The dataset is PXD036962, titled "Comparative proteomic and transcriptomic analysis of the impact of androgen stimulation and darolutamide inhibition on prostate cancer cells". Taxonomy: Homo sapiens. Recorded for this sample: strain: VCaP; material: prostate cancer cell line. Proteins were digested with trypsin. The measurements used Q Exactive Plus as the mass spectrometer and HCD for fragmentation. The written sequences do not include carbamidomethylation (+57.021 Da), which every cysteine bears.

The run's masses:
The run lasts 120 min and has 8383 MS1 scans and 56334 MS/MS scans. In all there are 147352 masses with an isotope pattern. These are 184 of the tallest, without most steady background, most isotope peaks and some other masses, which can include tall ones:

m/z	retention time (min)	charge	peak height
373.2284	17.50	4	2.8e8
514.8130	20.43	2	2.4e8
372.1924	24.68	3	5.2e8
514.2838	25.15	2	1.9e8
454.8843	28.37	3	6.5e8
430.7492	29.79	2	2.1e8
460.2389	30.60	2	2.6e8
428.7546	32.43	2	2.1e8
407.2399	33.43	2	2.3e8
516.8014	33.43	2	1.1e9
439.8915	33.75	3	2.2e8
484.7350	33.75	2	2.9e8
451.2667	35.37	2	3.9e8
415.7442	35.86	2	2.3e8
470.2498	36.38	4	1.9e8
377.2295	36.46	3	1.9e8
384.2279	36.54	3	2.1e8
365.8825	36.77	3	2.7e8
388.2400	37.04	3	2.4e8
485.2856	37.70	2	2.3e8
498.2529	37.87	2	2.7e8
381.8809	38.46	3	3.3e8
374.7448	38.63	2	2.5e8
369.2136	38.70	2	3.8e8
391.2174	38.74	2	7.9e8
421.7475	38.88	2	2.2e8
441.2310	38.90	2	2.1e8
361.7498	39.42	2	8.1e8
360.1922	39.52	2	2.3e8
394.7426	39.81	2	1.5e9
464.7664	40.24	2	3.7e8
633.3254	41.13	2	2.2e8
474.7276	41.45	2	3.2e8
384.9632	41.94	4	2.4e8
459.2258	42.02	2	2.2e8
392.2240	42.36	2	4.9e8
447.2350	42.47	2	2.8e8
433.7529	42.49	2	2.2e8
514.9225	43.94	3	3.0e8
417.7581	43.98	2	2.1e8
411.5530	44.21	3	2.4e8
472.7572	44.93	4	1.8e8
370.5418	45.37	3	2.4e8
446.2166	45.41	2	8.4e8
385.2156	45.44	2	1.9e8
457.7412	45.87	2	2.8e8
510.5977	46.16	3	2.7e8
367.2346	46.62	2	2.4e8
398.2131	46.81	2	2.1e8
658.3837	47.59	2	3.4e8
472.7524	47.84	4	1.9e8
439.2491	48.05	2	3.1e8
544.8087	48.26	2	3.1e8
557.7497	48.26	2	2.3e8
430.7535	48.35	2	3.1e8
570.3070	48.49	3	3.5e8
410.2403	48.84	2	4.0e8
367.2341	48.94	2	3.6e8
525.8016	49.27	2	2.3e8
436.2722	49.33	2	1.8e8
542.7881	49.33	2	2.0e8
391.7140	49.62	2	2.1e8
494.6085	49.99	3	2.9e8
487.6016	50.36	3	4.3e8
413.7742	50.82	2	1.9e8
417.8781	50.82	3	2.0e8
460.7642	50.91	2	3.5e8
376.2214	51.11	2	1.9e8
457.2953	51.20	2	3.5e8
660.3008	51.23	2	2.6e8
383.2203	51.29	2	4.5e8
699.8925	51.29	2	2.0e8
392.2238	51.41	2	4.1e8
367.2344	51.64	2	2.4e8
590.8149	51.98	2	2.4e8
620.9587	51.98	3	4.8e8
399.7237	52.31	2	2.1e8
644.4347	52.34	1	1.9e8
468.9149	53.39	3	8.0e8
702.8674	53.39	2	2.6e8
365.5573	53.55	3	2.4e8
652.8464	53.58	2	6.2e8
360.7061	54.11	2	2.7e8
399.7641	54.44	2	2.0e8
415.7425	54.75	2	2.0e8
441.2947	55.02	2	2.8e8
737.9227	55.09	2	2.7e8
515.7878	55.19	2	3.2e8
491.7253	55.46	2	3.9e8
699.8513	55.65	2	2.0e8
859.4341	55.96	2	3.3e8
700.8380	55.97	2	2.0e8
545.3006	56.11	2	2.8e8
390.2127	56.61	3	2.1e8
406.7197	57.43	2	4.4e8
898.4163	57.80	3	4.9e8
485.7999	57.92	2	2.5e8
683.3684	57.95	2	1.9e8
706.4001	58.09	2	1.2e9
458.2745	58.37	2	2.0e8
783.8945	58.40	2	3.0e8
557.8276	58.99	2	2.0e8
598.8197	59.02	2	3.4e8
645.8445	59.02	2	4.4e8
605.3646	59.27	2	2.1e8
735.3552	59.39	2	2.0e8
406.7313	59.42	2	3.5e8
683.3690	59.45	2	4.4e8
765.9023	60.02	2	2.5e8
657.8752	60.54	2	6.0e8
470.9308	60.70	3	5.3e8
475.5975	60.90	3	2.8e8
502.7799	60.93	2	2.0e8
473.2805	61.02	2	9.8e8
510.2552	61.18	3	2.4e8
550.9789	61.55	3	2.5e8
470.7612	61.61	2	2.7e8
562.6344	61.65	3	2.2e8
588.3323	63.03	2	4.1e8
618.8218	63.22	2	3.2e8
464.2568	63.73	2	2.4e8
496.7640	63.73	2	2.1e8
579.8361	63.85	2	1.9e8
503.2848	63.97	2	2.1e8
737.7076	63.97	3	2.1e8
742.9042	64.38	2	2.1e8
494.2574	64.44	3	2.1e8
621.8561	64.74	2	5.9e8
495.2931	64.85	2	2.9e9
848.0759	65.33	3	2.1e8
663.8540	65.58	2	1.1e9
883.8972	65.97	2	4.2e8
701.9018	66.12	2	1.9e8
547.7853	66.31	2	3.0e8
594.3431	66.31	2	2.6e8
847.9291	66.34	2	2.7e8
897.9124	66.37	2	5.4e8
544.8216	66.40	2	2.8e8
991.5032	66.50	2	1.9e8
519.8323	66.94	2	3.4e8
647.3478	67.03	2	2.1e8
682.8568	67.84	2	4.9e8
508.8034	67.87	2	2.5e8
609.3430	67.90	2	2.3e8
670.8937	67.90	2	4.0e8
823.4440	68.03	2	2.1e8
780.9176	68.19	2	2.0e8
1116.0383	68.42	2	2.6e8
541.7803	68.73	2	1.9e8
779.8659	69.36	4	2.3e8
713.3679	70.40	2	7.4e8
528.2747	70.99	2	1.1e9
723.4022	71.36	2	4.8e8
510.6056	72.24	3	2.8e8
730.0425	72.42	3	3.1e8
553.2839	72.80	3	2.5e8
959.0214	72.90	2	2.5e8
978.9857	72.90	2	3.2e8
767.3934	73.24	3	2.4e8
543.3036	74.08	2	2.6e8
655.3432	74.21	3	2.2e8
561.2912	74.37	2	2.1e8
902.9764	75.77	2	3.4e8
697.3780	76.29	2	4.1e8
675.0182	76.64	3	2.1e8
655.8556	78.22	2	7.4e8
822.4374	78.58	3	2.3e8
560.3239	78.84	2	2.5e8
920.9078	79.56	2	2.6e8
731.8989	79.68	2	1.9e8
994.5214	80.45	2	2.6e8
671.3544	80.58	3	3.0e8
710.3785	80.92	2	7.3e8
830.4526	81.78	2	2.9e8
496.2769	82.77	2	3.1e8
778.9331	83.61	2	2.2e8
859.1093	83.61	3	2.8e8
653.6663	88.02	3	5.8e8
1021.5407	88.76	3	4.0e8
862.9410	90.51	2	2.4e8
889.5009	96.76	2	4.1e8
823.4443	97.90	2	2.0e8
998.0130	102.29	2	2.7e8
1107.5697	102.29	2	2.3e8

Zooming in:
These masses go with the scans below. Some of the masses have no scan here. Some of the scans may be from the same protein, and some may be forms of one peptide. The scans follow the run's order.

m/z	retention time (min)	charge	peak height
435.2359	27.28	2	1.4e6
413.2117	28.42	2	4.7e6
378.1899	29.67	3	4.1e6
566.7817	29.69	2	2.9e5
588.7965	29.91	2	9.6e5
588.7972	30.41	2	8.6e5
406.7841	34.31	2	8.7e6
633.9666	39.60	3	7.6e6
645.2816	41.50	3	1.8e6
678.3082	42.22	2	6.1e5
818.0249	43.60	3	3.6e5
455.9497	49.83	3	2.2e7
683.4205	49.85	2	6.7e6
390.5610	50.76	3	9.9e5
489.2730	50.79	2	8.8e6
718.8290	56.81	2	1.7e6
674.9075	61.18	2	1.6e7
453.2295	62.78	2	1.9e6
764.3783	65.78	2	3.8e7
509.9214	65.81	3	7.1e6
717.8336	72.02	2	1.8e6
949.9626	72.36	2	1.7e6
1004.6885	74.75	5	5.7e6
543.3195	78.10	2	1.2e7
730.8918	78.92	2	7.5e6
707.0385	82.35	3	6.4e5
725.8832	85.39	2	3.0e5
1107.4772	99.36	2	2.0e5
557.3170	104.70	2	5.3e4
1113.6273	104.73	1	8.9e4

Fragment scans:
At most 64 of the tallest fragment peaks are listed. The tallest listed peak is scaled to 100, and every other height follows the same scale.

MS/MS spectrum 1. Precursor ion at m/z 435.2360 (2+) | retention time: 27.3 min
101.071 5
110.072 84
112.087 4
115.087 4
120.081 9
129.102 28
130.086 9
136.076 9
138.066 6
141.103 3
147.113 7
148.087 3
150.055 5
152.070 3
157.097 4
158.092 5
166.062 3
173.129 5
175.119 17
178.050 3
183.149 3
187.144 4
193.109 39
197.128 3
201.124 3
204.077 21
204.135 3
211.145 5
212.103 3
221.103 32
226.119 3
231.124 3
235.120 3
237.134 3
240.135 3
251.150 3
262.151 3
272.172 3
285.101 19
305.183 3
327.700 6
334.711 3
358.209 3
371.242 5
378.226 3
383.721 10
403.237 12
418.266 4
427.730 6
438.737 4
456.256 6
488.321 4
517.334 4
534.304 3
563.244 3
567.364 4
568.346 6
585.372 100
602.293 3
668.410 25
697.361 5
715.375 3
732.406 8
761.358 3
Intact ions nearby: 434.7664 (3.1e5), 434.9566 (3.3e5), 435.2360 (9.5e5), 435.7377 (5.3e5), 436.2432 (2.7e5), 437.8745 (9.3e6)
Ranking:
1) HM[Oxidation]PLLSR (0.99)
From: Lysine-specific demethylase 2A (KDM2A, Q9Y2K7)
Fragment ions: 110.072 -> H immonium | 112.087 -> R-NH3 immonium | 158.092 -> y1-NH3 | 173.129 -> internal LS-CO | 175.119 -> y1 | 183.149 -> internal PL-CO | 201.124 -> internal LS | 211.145 -> internal PL | 221.103 -> b2-CH4SO | 262.151 -> y2 | 285.101 -> b2 | 358.209 -> y3-NH3 | 403.237 -> precursor-CH4SO++ | 488.321 -> y4 | 567.364 -> y5-H2O | 568.346 -> y5-NH3 | 585.372 -> y5 | 668.410 -> y6-CH4SO | 715.375 -> y6-NH3 | 732.406 -> y6

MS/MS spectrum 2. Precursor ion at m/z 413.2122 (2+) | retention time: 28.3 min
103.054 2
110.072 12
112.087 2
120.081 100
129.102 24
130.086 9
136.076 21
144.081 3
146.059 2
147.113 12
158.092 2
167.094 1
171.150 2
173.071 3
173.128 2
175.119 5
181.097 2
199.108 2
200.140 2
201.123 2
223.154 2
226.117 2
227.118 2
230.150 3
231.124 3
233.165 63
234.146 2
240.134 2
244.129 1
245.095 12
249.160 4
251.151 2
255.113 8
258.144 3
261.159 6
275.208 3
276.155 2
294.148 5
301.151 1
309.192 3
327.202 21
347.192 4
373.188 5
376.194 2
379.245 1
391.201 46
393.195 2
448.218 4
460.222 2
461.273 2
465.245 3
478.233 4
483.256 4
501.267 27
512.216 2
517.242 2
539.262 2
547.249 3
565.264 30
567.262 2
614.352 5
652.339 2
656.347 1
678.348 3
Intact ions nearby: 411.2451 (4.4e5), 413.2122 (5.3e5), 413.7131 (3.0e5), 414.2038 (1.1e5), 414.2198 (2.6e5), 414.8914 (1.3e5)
Ranking:
1) FISSPM[Oxidation]K (0.99)
From: Cation-independent mannose-6-phosphate receptor (IGF2R, P11717)
Fragment ions: 120.081 -> F immonium | 129.102 -> y1-H2O | 130.086 -> y1-NH3 | 147.113 -> y1 | 173.128 -> internal IS-CO | 201.123 -> internal IS | 230.150 -> y2-CH4SO | 233.165 -> a2 | 245.095 -> internal PM[Oxidation] | 261.159 -> b2 | 294.148 -> y2 | 327.202 -> y3-CH4SO | 373.188 -> y3-H2O | 391.201 -> y3 | 460.222 -> y4-H2O | 478.233 -> y4 | 501.267 -> y5-CH4SO | 547.249 -> y5-H2O | 565.264 -> y5 | 614.352 -> y6-CH4SO | 678.348 -> y6

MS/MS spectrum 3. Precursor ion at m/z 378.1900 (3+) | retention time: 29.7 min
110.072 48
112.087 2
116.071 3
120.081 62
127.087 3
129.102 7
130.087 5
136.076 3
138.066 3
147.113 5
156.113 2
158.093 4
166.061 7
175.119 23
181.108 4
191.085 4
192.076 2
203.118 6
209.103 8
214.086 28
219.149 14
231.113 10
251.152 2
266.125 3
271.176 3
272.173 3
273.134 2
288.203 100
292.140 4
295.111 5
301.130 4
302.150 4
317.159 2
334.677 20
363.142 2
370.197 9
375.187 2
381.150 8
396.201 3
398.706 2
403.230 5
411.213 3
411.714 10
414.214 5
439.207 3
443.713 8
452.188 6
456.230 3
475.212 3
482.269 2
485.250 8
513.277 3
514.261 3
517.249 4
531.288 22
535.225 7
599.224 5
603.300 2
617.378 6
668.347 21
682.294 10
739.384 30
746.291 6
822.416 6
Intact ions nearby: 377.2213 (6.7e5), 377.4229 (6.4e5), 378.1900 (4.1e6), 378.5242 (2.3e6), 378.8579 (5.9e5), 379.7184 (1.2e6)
Ranking:
1) VFM[Oxidation]AHQDLR (0.99)
From: Histone-lysine N-methyltransferase EHMT1 (EHMT1, Q9H9B1)
Fragment ions: 110.072 -> H immonium | 112.087 -> R-NH3 immonium | 120.081 -> F immonium | 158.093 -> y1-NH3 | 175.119 -> y1 | 181.108 -> internal AH-CO | 209.103 -> internal AH | 219.149 -> a2 | 266.125 -> internal HQ | 271.176 -> y2-NH3 | 288.203 -> y2 | 295.111 -> internal FM[Oxidation] | 334.677 -> y5++ | 370.197 -> y6++ | 381.150 -> internal HQD | 403.230 -> y3 | 411.714 -> y7-CH4SO++ | 443.713 -> y7++ | 452.188 -> internal AHQD | 485.250 -> y8-CH4SO++ | 513.277 -> y4-H2O | 514.261 -> y4-NH3 | 517.249 -> y8++ | 531.288 -> y4 | 668.347 -> y5 | 739.384 -> y6 | 822.416 -> y7-CH4SO

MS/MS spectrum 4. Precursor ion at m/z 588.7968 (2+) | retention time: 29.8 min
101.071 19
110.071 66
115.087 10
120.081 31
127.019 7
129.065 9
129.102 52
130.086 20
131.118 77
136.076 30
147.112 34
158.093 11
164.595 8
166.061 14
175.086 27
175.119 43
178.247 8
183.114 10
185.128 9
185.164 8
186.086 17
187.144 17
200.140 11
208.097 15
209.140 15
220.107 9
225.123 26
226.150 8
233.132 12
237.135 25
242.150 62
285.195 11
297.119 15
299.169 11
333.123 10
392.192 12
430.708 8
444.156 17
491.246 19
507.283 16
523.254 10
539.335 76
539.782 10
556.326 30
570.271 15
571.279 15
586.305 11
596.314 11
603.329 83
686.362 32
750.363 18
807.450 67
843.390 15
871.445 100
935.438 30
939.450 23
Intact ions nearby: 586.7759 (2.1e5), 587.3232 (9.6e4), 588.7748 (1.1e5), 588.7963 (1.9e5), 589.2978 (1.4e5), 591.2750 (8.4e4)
Ranking:
1) LQGQM[Oxidation]PALM[Oxidation]R (0.99)
From: Probable ATP-dependent RNA helicase DDX28 (DDX28, Q9NUL7)
Fragment ions: 101.071 -> Q immonium | 158.093 -> y1-NH3 | 175.119 -> y1 | 225.123 -> b2-NH3 | 242.150 -> b2 | 299.169 -> b3 | 333.123 -> internal GQM[Oxidation] | 586.305 -> y5-NH3 | 603.329 -> y5 | 686.362 -> y6-CH4SO | 750.363 -> y6 | 871.445 -> y8-CH4SO | 935.438 -> y8

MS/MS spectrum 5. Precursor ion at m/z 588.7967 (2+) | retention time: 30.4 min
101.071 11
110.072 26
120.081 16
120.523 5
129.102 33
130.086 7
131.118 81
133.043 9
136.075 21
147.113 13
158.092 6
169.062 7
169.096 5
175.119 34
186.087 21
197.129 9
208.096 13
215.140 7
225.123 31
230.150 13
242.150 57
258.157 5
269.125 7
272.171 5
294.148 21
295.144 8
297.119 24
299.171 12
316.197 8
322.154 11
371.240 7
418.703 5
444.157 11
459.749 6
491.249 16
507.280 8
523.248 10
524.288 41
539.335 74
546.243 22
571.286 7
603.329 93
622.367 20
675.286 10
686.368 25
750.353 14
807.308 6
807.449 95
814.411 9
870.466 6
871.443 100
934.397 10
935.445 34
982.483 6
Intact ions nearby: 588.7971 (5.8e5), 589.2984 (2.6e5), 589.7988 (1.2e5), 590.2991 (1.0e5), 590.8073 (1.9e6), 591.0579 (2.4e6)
The same precursor as scan 4. Recurring here: scan 4's b2, b3, y1, y5 and y8.
Ranking:
1) LQGQM[Oxidation]PALM[Oxidation]R (0.99)
From: Probable ATP-dependent RNA helicase DDX28 (DDX28, Q9NUL7)
Fragment ions: 101.071 -> Q immonium | 158.092 -> y1-NH3 | 175.119 -> y1 | 225.123 -> b2-NH3 | 242.150 -> b2 | 258.157 -> y2-CH4SO | 299.171 -> b3 | 322.154 -> y2 | 371.240 -> y3-CH4SO | 603.329 -> y5 | 686.368 -> y6-CH4SO | 871.443 -> y8-CH4SO | 935.445 -> y8

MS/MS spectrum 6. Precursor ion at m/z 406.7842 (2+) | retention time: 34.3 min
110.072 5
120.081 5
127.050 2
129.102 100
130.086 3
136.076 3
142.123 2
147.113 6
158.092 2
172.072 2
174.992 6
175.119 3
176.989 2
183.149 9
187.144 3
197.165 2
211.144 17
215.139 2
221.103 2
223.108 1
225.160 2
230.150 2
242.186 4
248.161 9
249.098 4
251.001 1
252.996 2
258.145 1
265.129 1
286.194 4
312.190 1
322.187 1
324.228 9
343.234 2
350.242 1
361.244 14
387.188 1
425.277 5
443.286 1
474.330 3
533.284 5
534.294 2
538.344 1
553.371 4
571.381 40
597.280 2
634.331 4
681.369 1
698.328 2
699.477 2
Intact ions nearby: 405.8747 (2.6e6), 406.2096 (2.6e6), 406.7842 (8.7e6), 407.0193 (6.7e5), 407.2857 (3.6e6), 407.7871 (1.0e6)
Ranking:
1) LKPILTK (0.99)
From: Neprilysin (MME, P08473)
Fragment ions: 129.102 -> y1-H2O | 130.086 -> y1-NH3 | 147.113 -> y1 | 225.160 -> b2-NH3 | 230.150 -> y2-H2O | 242.186 -> b2 | 248.161 -> y2 | 286.194 -> y5++ | 324.228 -> internal PIL | 343.234 -> y3-H2O | 350.242 -> y6++ | 361.244 -> y3 | 425.277 -> internal PILT | 474.330 -> y4 | 553.371 -> y5-H2O | 571.381 -> y5 | 699.477 -> y6

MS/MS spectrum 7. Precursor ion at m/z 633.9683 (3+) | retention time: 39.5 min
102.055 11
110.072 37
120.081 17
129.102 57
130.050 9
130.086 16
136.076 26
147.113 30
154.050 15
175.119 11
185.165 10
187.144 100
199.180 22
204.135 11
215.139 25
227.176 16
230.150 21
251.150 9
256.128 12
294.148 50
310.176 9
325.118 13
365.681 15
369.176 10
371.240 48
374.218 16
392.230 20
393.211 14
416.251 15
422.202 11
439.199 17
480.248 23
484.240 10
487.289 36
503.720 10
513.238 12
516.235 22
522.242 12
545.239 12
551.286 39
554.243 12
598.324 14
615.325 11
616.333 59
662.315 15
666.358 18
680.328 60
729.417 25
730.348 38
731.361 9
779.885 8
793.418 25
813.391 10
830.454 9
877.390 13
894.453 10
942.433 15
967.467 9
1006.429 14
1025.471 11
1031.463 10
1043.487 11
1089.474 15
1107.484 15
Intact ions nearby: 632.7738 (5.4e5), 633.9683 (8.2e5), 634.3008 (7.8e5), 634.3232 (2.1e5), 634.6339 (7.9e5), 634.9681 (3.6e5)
Ranking: no confident match

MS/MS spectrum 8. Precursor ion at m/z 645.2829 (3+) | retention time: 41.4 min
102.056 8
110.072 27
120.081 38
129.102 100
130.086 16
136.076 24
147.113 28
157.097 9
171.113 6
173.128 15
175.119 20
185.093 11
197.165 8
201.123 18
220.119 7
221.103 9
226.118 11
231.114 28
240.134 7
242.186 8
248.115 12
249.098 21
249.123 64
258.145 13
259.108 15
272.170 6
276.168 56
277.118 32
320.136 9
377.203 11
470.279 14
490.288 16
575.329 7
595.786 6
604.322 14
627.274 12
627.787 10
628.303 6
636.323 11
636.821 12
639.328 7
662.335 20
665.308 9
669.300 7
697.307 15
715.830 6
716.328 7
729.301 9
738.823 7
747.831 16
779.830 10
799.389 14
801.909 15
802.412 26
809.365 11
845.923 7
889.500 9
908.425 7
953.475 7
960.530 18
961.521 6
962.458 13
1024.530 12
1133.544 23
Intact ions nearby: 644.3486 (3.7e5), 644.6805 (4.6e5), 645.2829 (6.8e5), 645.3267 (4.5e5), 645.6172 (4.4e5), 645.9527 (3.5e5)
Ranking:
1) EFVTGM[Oxidation]SGM[Oxidation]YHGDLTEK (0.99)
From: TBC1 domain family member 9B (TBC1D9B, Q66K14)
Fragment ions: 102.056 -> a1 | 110.072 -> H immonium | 120.081 -> F immonium | 129.102 -> y1-H2O | 130.086 -> y1-NH3 | 136.076 -> Y immonium | 147.113 -> y1 | 249.123 -> a2 | 258.145 -> y2-H2O | 259.108 -> b2-H2O | 277.118 -> b2 | 377.203 -> y3 | 490.288 -> y4 | 627.274 -> y11++ | 662.335 -> y6 | 697.307 -> y13-CH4SO++ | 729.301 -> y13++ | 747.831 -> y14-CH4SO++ | 779.830 -> y14++ | 799.389 -> y7 | 962.458 -> y8

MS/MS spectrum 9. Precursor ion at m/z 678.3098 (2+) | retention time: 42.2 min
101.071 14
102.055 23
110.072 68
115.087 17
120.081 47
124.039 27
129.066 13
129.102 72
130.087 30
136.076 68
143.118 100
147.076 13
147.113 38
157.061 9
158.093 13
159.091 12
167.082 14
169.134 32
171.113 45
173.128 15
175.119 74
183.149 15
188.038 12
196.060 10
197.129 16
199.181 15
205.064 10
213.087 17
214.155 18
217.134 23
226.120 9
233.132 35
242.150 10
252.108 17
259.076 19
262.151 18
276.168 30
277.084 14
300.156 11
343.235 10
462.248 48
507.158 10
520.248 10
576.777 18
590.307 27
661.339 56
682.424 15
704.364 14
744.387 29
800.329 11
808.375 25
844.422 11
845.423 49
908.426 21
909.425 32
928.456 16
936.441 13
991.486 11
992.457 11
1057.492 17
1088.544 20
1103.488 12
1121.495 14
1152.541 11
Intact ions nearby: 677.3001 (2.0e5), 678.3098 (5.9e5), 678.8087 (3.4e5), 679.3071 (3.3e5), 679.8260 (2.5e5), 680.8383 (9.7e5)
Ranking:
1) GIEM[Oxidation]TM[Oxidation]AQWTR (0.99)
From: Lysine-specific demethylase 2A (KDM2A, Q9Y2K7)
Fragment ions: 101.071 -> Q immonium | 102.055 -> E immonium | 143.118 -> a2 | 158.093 -> y1-NH3 | 159.091 -> W immonium | 171.113 -> b2 | 175.119 -> y1 | 276.168 -> y2 | 300.156 -> b3 | 462.248 -> y3 | 590.307 -> y4 | 661.339 -> y5 | 808.375 -> y6 | 845.423 -> y7-CH4SO | 909.425 -> y7 | 992.457 -> y8-CH4SO

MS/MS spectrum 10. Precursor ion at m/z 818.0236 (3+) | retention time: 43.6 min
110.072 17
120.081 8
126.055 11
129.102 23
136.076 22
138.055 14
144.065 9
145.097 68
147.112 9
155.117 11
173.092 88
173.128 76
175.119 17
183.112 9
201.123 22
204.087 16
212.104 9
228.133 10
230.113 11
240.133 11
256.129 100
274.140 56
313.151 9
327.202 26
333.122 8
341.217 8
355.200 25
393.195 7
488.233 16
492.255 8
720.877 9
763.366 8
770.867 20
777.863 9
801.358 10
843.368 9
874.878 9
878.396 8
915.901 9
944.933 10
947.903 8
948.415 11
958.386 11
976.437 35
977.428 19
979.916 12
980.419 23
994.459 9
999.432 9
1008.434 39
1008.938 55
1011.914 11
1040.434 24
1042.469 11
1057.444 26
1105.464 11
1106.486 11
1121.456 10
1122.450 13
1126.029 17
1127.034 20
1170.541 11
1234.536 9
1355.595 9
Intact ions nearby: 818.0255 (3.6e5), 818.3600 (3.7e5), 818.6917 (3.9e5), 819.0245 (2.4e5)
Ranking:
1) TATVGGAMM[Oxidation]GSTHIYDM[Dioxidation]STVMSR (0.45)
2) TATVGGAM[Oxidation]MGSTHIYDM[Dioxidation]STVMSR (0.45)
From: Splicing factor 3B subunit 2 (SF3B2, Q13435)
Fragment ions under the best match: 110.072 -> H immonium | 136.076 -> Y immonium | 145.097 -> a2 | 173.092 -> b2 | 173.128 -> internal TV-CO | 175.119 -> y1 | 183.112 -> internal TV-H2O | 201.123 -> internal TV | 256.129 -> b3-H2O | 274.140 -> b3 | 355.200 -> b4-H2O | 393.195 -> y3 | 492.255 -> y4 | 843.368 -> y7 | 947.903 -> y16++ | 958.386 -> y8 | 980.419 -> b11 | 1008.434 -> y19-CH4SO++ | 1008.938 -> y19-CH4SO++ 13C | 1011.914 -> y18++ | 1040.434 -> y19++ | 1121.456 -> y9 | 1122.450 -> y9 13C | 1234.536 -> y10

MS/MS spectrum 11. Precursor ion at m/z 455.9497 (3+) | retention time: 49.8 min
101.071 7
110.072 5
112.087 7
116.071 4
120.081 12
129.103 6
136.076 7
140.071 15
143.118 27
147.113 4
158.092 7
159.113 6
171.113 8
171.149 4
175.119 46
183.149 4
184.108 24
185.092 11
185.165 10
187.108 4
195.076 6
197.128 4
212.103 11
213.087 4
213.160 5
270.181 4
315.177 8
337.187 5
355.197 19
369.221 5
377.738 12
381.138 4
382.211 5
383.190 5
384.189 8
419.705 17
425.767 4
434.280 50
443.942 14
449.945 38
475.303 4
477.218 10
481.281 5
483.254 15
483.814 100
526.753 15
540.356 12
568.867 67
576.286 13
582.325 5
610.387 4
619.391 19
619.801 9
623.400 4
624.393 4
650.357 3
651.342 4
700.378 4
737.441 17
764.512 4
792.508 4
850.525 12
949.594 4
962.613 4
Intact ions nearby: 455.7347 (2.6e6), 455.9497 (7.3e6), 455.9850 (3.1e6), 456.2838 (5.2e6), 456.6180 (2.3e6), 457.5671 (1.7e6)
Ranking:
1) QTGIVLNRPVLR (0.99)
From: Splicing factor 3B subunit 2 (SF3B2, Q13435)
Fragment ions: 101.071 -> a1 | 112.087 -> R-NH3 immonium | 143.118 -> internal GI-CO | 158.092 -> y1-NH3 | 171.113 -> internal GI | 175.119 -> y1 | 185.165 -> internal IV-CO | 197.128 -> internal PV | 212.103 -> b2-H2O | 213.087 -> b2-NH3 | 213.160 -> internal IV | 270.181 -> internal GIV | 369.221 -> y6-NH3++ | 377.738 -> y6++ | 382.211 -> b4-H2O | 383.190 -> b4-NH3 | 425.767 -> y7-NH3++ | 434.280 -> y7++ | 449.945 -> precursor-H2O+++ | 475.303 -> y8-NH3++ | 481.281 -> b5-H2O | 483.814 -> y8++ | 540.356 -> y9++ | 568.867 -> y10++ | 610.387 -> y11-H2O++ | 619.391 -> y11++ | 623.400 -> y5-NH3 | 737.441 -> y6-NH3 | 850.525 -> y7-NH3 | 949.594 -> y8-NH3

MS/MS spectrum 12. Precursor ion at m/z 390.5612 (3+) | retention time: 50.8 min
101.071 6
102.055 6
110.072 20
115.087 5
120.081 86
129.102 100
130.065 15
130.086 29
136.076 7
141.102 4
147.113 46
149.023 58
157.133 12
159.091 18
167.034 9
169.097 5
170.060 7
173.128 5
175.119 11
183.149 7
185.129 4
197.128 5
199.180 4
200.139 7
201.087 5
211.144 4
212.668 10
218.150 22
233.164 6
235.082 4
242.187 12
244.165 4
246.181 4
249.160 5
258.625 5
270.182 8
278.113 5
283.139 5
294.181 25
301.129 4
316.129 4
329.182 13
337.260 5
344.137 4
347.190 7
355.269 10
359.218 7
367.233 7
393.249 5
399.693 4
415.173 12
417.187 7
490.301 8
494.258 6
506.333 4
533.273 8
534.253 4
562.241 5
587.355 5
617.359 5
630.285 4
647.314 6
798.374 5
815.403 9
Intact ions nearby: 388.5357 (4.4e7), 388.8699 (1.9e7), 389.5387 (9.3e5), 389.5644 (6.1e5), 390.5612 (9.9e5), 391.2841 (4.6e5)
Ranking:
1) LKLPANWEAK (0.99)
From: Pre-mRNA-splicing factor SYF2 (SYF2, O95926)
Fragment ions: 102.055 -> E immonium | 129.102 -> y1-H2O | 130.086 -> y1-NH3 | 147.113 -> y1 | 159.091 -> W immonium | 200.139 -> y2-H2O | 218.150 -> y2 | 242.187 -> b2 | 258.625 -> y4-NH3++ | 283.139 -> internal PAN | 329.182 -> y3-H2O | 337.260 -> b3-H2O | 347.190 -> y3 | 355.269 -> b3 | 399.693 -> y7-NH3++ | 506.333 -> b5-NH3 | 533.273 -> y4 | 630.285 -> y5-NH3 | 647.314 -> y5 | 798.374 -> y7-NH3 | 815.403 -> y7

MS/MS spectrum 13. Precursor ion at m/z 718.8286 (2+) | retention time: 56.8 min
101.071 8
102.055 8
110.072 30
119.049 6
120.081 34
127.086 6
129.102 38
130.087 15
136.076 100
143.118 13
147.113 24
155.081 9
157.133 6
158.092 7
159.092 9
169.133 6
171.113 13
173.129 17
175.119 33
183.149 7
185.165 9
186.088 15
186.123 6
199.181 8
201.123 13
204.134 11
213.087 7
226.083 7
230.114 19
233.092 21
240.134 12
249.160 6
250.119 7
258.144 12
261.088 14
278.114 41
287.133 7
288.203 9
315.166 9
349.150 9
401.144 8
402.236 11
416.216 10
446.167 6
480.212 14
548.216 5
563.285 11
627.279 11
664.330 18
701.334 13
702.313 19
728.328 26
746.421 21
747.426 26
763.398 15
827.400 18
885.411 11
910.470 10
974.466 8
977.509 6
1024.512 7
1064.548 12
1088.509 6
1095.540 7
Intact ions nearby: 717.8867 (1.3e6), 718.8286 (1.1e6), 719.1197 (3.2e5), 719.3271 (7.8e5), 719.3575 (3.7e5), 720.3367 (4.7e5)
Ranking:
1) YNANFVTFM[Oxidation]EGK (0.99)
From: Lysine-specific demethylase 2A (KDM2A, Q9Y2K7)
Fragment ions: 102.055 -> E immonium | 120.081 -> F immonium | 129.102 -> y1-H2O | 130.087 -> y1-NH3 | 136.076 -> Y immonium | 147.113 -> y1 | 186.123 -> y2-H2O | 204.134 -> y2 | 250.119 -> a2 | 261.088 -> b2-NH3 | 278.114 -> b2 | 315.166 -> y3-H2O | 349.150 -> b3 | 416.216 -> y4-CH4SO | 446.167 -> b4-NH3 | 480.212 -> y4 | 563.285 -> y5-CH4SO | 627.279 -> y5 | 664.330 -> y6-CH4SO | 728.328 -> y6 | 763.398 -> y7-CH4SO | 827.400 -> y7 | 910.470 -> y8-CH4SO | 974.466 -> y8 | 1024.512 -> y9-CH4SO | 1088.509 -> y9 | 1095.540 -> y10-CH4SO

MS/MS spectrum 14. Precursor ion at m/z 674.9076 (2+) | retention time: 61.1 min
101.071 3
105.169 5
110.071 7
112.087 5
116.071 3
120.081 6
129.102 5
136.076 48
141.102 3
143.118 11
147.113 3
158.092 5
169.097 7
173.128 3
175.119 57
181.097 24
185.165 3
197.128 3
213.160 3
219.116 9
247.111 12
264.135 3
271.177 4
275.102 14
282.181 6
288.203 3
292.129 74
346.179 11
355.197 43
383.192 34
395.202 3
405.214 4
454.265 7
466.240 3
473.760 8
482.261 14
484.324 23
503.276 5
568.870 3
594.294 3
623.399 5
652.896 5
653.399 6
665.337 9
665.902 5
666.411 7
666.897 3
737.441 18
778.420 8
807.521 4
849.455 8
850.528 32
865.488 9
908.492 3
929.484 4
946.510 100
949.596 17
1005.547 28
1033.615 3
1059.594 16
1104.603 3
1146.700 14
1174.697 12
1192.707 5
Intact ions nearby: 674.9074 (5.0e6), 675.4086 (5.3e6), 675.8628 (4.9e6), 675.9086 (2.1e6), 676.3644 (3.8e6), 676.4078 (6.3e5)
Ranking:
1) [Gln->pyro-Glu]-QTGIVLNRPVLR (0.99)
From: Splicing factor 3B subunit 2 (SF3B2, Q13435)
Fragment ions: 101.071 -> Q immonium | 112.087 -> R-NH3 immonium | 158.092 -> y1-NH3 | 175.119 -> y1 | 271.177 -> y2-NH3 | 288.203 -> y2 | 355.197 -> a4 | 383.192 -> b4 | 454.265 -> a5 | 482.261 -> b5 | 484.324 -> y4 | 568.870 -> y10++ | 623.399 -> y5-NH3 | 665.902 -> precursor-H2O++ | 737.441 -> y6-NH3 | 850.528 -> y7-NH3 | 865.488 -> b8 | 949.596 -> y8-NH3 | 1146.700 -> a11 | 1174.697 -> b11

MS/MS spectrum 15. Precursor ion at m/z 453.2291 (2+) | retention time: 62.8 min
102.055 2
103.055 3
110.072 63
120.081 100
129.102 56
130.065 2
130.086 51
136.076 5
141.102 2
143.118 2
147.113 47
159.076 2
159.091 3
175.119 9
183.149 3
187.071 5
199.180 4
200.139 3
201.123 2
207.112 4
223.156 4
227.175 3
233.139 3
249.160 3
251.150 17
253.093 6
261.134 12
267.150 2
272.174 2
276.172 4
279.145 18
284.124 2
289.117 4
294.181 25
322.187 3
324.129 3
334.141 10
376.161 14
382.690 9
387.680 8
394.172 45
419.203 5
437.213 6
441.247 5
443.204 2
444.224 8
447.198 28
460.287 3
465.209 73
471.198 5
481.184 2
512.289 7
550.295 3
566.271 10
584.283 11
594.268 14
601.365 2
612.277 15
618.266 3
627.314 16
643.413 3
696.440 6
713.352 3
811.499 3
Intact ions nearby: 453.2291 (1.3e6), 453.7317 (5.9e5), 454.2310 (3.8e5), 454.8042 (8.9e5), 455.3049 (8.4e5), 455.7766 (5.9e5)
Ranking:
1) [Formyl]-LHDAFFK (0.90)
From: Splicing factor 3B subunit 2 (SF3B2, Q13435)
Fragment ions: 110.072 -> H immonium | 120.081 -> F immonium | 129.102 -> y1-H2O | 130.086 -> y1-NH3 | 147.113 -> y1 | 159.076 -> internal DA-CO | 187.071 -> internal DA | 251.150 -> a2 | 253.093 -> internal HD | 261.134 -> b2-H2O | 276.172 -> y2-H2O | 279.145 -> b2 | 294.181 -> y2 | 324.129 -> internal HDA | 334.141 -> internal DAF | 376.161 -> b3-H2O | 382.690 -> y6++ | 394.172 -> b3 | 437.213 -> a4 | 441.247 -> y3 | 444.224 -> precursor-H2O++ | 447.198 -> b4-H2O | 465.209 -> b4 | 471.198 -> internal HDAF | 512.289 -> y4 | 584.283 -> a5 | 594.268 -> b5-H2O | 612.277 -> b5 | 627.314 -> y5

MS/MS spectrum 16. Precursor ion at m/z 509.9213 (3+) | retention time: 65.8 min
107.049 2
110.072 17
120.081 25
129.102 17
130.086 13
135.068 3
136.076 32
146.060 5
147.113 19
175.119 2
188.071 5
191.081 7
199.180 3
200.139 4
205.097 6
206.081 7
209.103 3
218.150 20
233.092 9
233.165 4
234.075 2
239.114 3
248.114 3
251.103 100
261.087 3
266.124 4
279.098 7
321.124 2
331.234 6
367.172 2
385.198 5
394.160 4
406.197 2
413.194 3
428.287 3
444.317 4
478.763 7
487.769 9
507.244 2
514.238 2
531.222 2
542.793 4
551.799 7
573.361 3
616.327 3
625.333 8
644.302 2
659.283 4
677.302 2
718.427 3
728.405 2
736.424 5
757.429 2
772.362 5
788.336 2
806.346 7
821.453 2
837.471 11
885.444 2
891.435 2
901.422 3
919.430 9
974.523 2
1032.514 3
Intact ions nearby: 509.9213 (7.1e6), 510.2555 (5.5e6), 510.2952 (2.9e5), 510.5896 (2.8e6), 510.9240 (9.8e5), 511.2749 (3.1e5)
Ranking:
1) DYFGAHTYELLAK (0.99)
From: 6-phosphogluconate dehydrogenase, decarboxylating (PGD, P52209)
Fragment ions: 110.072 -> H immonium | 120.081 -> F immonium | 129.102 -> y1-H2O | 130.086 -> y1-NH3 | 136.076 -> Y immonium | 147.113 -> y1 | 200.139 -> y2-H2O | 205.097 -> internal FG | 209.103 -> internal AH | 218.150 -> y2 | 239.114 -> internal HT | 251.103 -> a2 | 261.087 -> b2-H2O | 266.124 -> internal GAH | 279.098 -> b2 | 331.234 -> y3 | 367.172 -> internal GAHT | 394.160 -> internal TYE | 406.197 -> internal YEL | 413.194 -> internal FGAH | 444.317 -> y4 | 478.763 -> y8-H2O++ | 487.769 -> y8++ | 507.244 -> internal TYEL | 531.222 -> internal HTYE | 542.793 -> y10-H2O++ | 551.799 -> y10++ | 573.361 -> y5 | 616.327 -> y11-H2O++ | 625.333 -> y11++ | 736.424 -> y6 | 837.471 -> y7 | 974.523 -> y8

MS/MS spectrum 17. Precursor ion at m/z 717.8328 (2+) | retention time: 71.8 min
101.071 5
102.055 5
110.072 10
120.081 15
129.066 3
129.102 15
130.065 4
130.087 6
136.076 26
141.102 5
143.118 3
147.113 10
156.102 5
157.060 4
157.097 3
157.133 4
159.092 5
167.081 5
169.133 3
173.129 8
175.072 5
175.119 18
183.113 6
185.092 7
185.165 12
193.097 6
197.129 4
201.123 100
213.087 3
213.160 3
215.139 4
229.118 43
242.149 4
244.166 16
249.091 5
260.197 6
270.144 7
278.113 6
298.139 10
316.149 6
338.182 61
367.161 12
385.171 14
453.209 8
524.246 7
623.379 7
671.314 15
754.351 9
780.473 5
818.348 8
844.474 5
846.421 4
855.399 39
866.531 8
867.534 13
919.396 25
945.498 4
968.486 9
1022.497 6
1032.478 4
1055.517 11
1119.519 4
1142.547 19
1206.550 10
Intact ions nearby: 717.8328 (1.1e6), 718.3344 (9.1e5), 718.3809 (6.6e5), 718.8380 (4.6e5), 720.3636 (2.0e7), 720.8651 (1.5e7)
Ranking:
1) DISSITM[Oxidation]FADYR (0.99)
From: Queuosine 5'-phosphate N-glycosylase/hydrolase (QNG1, Q5T6V5)
Fragment ions: 120.081 -> F immonium | 136.076 -> Y immonium | 157.060 -> internal SS-H2O | 175.072 -> internal SS | 175.119 -> y1 | 197.129 -> internal IT-H2O | 201.123 -> a2 | 215.139 -> internal IT | 229.118 -> b2 | 249.091 -> internal TM[Oxidation] | 298.139 -> b3-H2O | 316.149 -> b3 | 338.182 -> y2 | 385.171 -> b4-H2O | 453.209 -> y3 | 524.246 -> y4 | 671.314 -> y5 | 754.351 -> y6-CH4SO | 818.348 -> y6 | 855.399 -> y7-CH4SO | 919.396 -> y7 | 968.486 -> y8-CH4SO | 1032.478 -> y8 | 1055.517 -> y9-CH4SO | 1119.519 -> y9 | 1142.547 -> y10-CH4SO | 1206.550 -> y10

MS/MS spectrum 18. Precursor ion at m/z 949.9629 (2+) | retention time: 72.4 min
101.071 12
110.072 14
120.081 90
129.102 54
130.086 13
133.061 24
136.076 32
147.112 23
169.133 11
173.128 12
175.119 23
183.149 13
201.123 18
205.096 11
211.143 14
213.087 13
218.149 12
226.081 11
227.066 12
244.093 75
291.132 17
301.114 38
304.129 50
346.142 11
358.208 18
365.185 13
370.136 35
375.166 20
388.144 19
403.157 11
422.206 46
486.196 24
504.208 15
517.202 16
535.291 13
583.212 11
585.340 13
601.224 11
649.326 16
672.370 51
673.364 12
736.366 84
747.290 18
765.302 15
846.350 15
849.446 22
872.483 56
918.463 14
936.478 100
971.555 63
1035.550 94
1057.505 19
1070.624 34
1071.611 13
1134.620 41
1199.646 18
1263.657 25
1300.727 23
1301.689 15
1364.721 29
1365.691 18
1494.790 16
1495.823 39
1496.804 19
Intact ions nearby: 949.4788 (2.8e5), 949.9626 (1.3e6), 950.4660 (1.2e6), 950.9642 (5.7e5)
Ranking:
1) DQGSFTEVVSISNLGM[Oxidation]AK (0.99)
From: Cation-independent mannose-6-phosphate receptor (IGF2R, P11717)
Fragment ions: 101.071 -> Q immonium | 120.081 -> F immonium | 129.102 -> y1-H2O | 130.086 -> y1-NH3 | 147.112 -> y1 | 201.123 -> y2-NH3 | 218.149 -> y2 | 226.081 -> b2-H2O | 227.066 -> b2-NH3 | 244.093 -> b2 | 301.114 -> b3 | 358.208 -> y4-CH4SO | 365.185 -> y3 | 370.136 -> b4-H2O | 388.144 -> b4 | 422.206 -> y4 | 517.202 -> b5-H2O | 535.291 -> y5 | 649.326 -> y6 | 672.370 -> y7-CH4SO | 736.366 -> y7 | 747.290 -> b7-H2O | 765.302 -> b7 | 849.446 -> y8 | 872.483 -> y9-CH4SO | 918.463 -> y9-H2O | 936.478 -> y9 | 971.555 -> y10-CH4SO | 1035.550 -> y10 | 1070.624 -> y11-CH4SO | 1134.620 -> y11 | 1263.657 -> y12

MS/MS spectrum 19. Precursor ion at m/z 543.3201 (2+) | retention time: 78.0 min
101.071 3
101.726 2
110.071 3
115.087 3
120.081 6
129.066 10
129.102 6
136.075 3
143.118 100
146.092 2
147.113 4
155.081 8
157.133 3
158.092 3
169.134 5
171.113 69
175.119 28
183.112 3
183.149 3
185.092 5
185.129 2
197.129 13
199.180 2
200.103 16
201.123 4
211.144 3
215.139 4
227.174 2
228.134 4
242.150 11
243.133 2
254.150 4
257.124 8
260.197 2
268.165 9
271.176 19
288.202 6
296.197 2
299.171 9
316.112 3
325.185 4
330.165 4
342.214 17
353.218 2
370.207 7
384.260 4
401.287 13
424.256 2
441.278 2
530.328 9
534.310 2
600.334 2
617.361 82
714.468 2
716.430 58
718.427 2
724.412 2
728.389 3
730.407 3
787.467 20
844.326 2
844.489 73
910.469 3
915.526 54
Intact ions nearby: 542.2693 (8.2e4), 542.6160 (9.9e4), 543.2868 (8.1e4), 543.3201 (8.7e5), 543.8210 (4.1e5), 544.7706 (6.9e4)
Ranking:
1) GLAGAVSELLR (0.99)
From: Talin-1 (TLN1, Q9Y490)
Fragment ions: 101.071 -> internal AG-CO | 129.066 -> internal AG | 143.118 -> a2 | 157.133 -> internal LA-CO | 158.092 -> y1-NH3 | 171.113 -> b2 | 175.119 -> y1 | 185.129 -> internal LA | 199.180 -> internal LL-CO | 200.103 -> internal AGA | 215.139 -> internal EL-CO | 227.174 -> internal LL | 228.134 -> internal GAV | 242.150 -> b3 | 243.133 -> internal EL | 271.176 -> y2-NH3 | 288.202 -> y2 | 299.171 -> b4 | 330.165 -> internal SEL | 342.214 -> a5 | 370.207 -> b5 | 384.260 -> y3-NH3 | 401.287 -> y3 | 530.328 -> y4 | 534.310 -> precursor-H2O++ | 600.334 -> y5-NH3 | 617.361 -> y5 | 716.430 -> y6 | 787.467 -> y7 | 844.489 -> y8 | 915.526 -> y9

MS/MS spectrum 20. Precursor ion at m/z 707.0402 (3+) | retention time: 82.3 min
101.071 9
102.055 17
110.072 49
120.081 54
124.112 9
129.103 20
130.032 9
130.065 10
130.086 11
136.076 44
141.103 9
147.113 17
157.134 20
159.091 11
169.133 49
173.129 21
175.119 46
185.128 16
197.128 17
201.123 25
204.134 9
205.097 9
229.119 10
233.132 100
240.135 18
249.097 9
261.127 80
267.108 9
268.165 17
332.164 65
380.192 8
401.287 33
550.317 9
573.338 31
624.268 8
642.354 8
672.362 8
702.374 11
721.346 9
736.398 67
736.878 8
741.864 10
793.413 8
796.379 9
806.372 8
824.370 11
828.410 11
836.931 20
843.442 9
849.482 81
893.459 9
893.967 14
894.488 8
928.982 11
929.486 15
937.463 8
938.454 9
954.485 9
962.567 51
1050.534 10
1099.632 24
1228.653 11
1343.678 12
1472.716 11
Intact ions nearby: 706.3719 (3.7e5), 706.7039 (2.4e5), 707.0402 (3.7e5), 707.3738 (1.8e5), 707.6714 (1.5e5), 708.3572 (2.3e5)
Ranking:
1) M[Oxidation]LALSLEDEHLLYGDIIR isolated at M+2 (0.99)
From: UDP-GalNAc:beta-1,3-N-acetylgalactosaminyltransferase 1 (B3GALNT1, O75752)
Fragment ions: 102.055 -> E immonium | 110.072 -> H immonium | 136.076 -> Y immonium | 157.134 -> internal LA-CO | 173.129 -> internal LS-CO | 175.119 -> y1 | 185.128 -> internal LA | 197.128 -> b2-CH4SO | 201.123 -> internal LS | 229.119 -> internal DI | 233.132 -> a2 | 249.097 -> internal EH-H2O | 261.127 -> b2 | 267.108 -> internal EH | 268.165 -> b3-CH4SO | 332.164 -> b3 | 380.192 -> internal EHL | 401.287 -> y3 | 550.317 -> y9++ | 573.338 -> y5 | 736.398 -> y6 | 736.878 -> y12++ | 793.413 -> y13++ | 828.410 -> y14-NH3++ | 836.931 -> y14++ | 849.482 -> y7 | 928.982 -> y16++ | 929.486 -> y16++ 13C | 962.567 -> y8 | 1099.632 -> y9

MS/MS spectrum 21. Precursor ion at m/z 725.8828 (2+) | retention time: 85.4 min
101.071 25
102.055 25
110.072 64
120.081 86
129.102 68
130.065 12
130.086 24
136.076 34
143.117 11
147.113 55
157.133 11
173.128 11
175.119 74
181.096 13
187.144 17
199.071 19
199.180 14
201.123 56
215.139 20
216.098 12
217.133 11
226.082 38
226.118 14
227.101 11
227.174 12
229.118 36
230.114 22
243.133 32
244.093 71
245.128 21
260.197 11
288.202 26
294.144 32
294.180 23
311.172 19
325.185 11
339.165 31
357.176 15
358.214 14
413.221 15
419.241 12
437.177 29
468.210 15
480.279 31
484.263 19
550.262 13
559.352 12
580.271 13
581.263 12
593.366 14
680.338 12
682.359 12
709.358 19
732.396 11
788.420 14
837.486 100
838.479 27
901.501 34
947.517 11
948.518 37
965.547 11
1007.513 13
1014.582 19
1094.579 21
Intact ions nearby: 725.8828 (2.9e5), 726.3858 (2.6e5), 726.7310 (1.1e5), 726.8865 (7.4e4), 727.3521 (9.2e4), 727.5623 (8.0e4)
Ranking:
1) ENLEQPFLSVFK (0.99)
From: Pleckstrin homology domain-containing family N member 1 (PLEKHN1, Q494U1)
Fragment ions: 101.071 -> Q immonium | 102.055 -> a1 | 120.081 -> F immonium | 129.102 -> y1-H2O | 130.086 -> y1-NH3 | 147.113 -> y1 | 216.098 -> a2 | 226.082 -> b2-H2O | 244.093 -> b2 | 294.180 -> y2 | 339.165 -> b3-H2O | 357.176 -> b3 | 358.214 -> internal PFL | 419.241 -> y7++ | 468.210 -> b4-H2O | 480.279 -> y4 | 593.366 -> y5 | 837.486 -> y7 | 948.518 -> y8-NH3 | 965.547 -> y8 | 1094.579 -> y9

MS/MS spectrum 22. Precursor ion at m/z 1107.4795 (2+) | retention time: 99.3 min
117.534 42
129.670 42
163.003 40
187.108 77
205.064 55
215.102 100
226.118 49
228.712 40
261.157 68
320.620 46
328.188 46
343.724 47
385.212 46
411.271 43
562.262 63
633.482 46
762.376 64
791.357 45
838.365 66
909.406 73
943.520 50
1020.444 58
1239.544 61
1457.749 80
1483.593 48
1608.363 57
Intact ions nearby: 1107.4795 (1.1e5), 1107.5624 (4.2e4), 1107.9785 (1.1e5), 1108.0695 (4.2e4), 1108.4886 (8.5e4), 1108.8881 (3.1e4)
Ranking:
1) DVLGM[Oxidation]AQDEMAQAFEDWNK (0.95)
From: 6-phosphogluconate dehydrogenase, decarboxylating (PGD, P52209)
Fragment ions: 187.108 -> a2 | 205.064 -> internal GM[Oxidation] | 215.102 -> b2 | 261.157 -> y2 | 328.188 -> b3 | 385.212 -> b4 | 562.262 -> y4 | 838.365 -> y6 | 909.406 -> y7 | 1020.444 -> y8-NH3 | 1239.544 -> y10 | 1483.593 -> y12

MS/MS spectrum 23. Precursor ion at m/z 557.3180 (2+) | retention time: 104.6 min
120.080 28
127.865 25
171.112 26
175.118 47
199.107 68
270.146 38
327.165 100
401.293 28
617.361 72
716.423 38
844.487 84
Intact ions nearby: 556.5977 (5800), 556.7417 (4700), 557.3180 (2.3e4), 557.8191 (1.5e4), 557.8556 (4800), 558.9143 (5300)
Against scan 19, this peptide measures about 28.00 Da heavier. Recurring here: scan 19's y1, y5, y6 and y8. Moved by the same mass: that scan's b2 to 199.107, b3 to 270.146, b4 to 327.165.
Ranking:
1) [Formyl]-GLAGAVSELLR (0.90)
From: Talin-1 (TLN1, Q9Y490)
Fragment ions: 171.112 -> a2 | 175.118 -> y1 | 199.107 -> b2 | 270.146 -> b3 | 327.165 -> b4 | 617.361 -> y5 | 716.423 -> y6 | 844.487 -> y8

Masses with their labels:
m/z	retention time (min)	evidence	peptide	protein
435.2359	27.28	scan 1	HM[Oxidation]PLLSR	KDM2A
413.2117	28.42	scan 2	FISSPM[Oxidation]K	IGF2R
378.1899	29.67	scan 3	VFM[Oxidation]AHQDLR	EHMT1
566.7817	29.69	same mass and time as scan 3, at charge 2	VFM[Oxidation]AHQDLR	EHMT1
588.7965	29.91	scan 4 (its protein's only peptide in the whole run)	LQGQM[Oxidation]PALM[Oxidation]R	DDX28 (rests on one peptide)
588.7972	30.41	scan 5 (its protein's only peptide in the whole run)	LQGQM[Oxidation]PALM[Oxidation]R	DDX28 (rests on one peptide)
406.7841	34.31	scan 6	LKPILTK	MME
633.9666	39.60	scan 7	unknown	-
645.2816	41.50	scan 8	EFVTGM[Oxidation]SGM[Oxidation]YHGDLTEK	TBC1D9B
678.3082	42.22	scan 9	GIEM[Oxidation]TM[Oxidation]AQWTR	KDM2A
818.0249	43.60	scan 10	TATVGGAMM[Oxidation]GSTHIYDM[Dioxidation]STVMSR (site uncertain)	SF3B2
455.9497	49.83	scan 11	QTGIVLNRPVLR	SF3B2
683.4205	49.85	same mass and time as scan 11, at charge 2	QTGIVLNRPVLR	SF3B2
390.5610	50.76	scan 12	LKLPANWEAK	SYF2
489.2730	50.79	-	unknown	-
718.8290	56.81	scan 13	YNANFVTFM[Oxidation]EGK	KDM2A
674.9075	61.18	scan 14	[Gln->pyro-Glu]-QTGIVLNRPVLR	SF3B2
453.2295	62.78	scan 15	[Formyl]-LHDAFFK	SF3B2
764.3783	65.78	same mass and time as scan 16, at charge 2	DYFGAHTYELLAK	PGD
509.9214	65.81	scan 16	DYFGAHTYELLAK	PGD
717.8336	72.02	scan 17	DISSITM[Oxidation]FADYR	QNG1
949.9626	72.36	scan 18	DQGSFTEVVSISNLGM[Oxidation]AK	IGF2R
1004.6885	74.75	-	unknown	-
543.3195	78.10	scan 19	GLAGAVSELLR	TLN1
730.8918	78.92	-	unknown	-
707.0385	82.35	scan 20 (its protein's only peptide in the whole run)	M[Oxidation]LALSLEDEHLLYGDIIR isolated at M+2	B3GALNT1 (rests on one peptide)
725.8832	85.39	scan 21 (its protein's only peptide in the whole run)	ENLEQPFLSVFK	PLEKHN1 (rests on one peptide)
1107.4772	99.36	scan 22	DVLGM[Oxidation]AQDEMAQAFEDWNK	PGD
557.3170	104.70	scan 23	[Formyl]-GLAGAVSELLR	TLN1
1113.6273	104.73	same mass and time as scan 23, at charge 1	[Formyl]-GLAGAVSELLR	TLN1

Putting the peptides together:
- Scans 1, 9 and 13: 3 peptides of Lysine-specific demethylase 2A (KDM2A, Q9Y2K7). These scans cover residues 49-60, 118-128 and 1062-1068 of its 1162 residues.
- Scans 2 and 18: 2 peptides of Cation-independent mannose-6-phosphate receptor (IGF2R, P11717). These scans cover residues 551-557 and 837-854 of its 2491 residues.
- Scans 10, 11, 14 and 15: 3 peptides of Splicing factor 3B subunit 2 (SF3B2, Q13435). These scans cover residues 60-71, 571-577 and 792-814 of its 895 residues.
- Scans 16 and 22: 2 peptides of 6-phosphogluconate dehydrogenase, decarboxylating (PGD, P52209). These scans cover residues 207-225 and 448-460 of its 483 residues.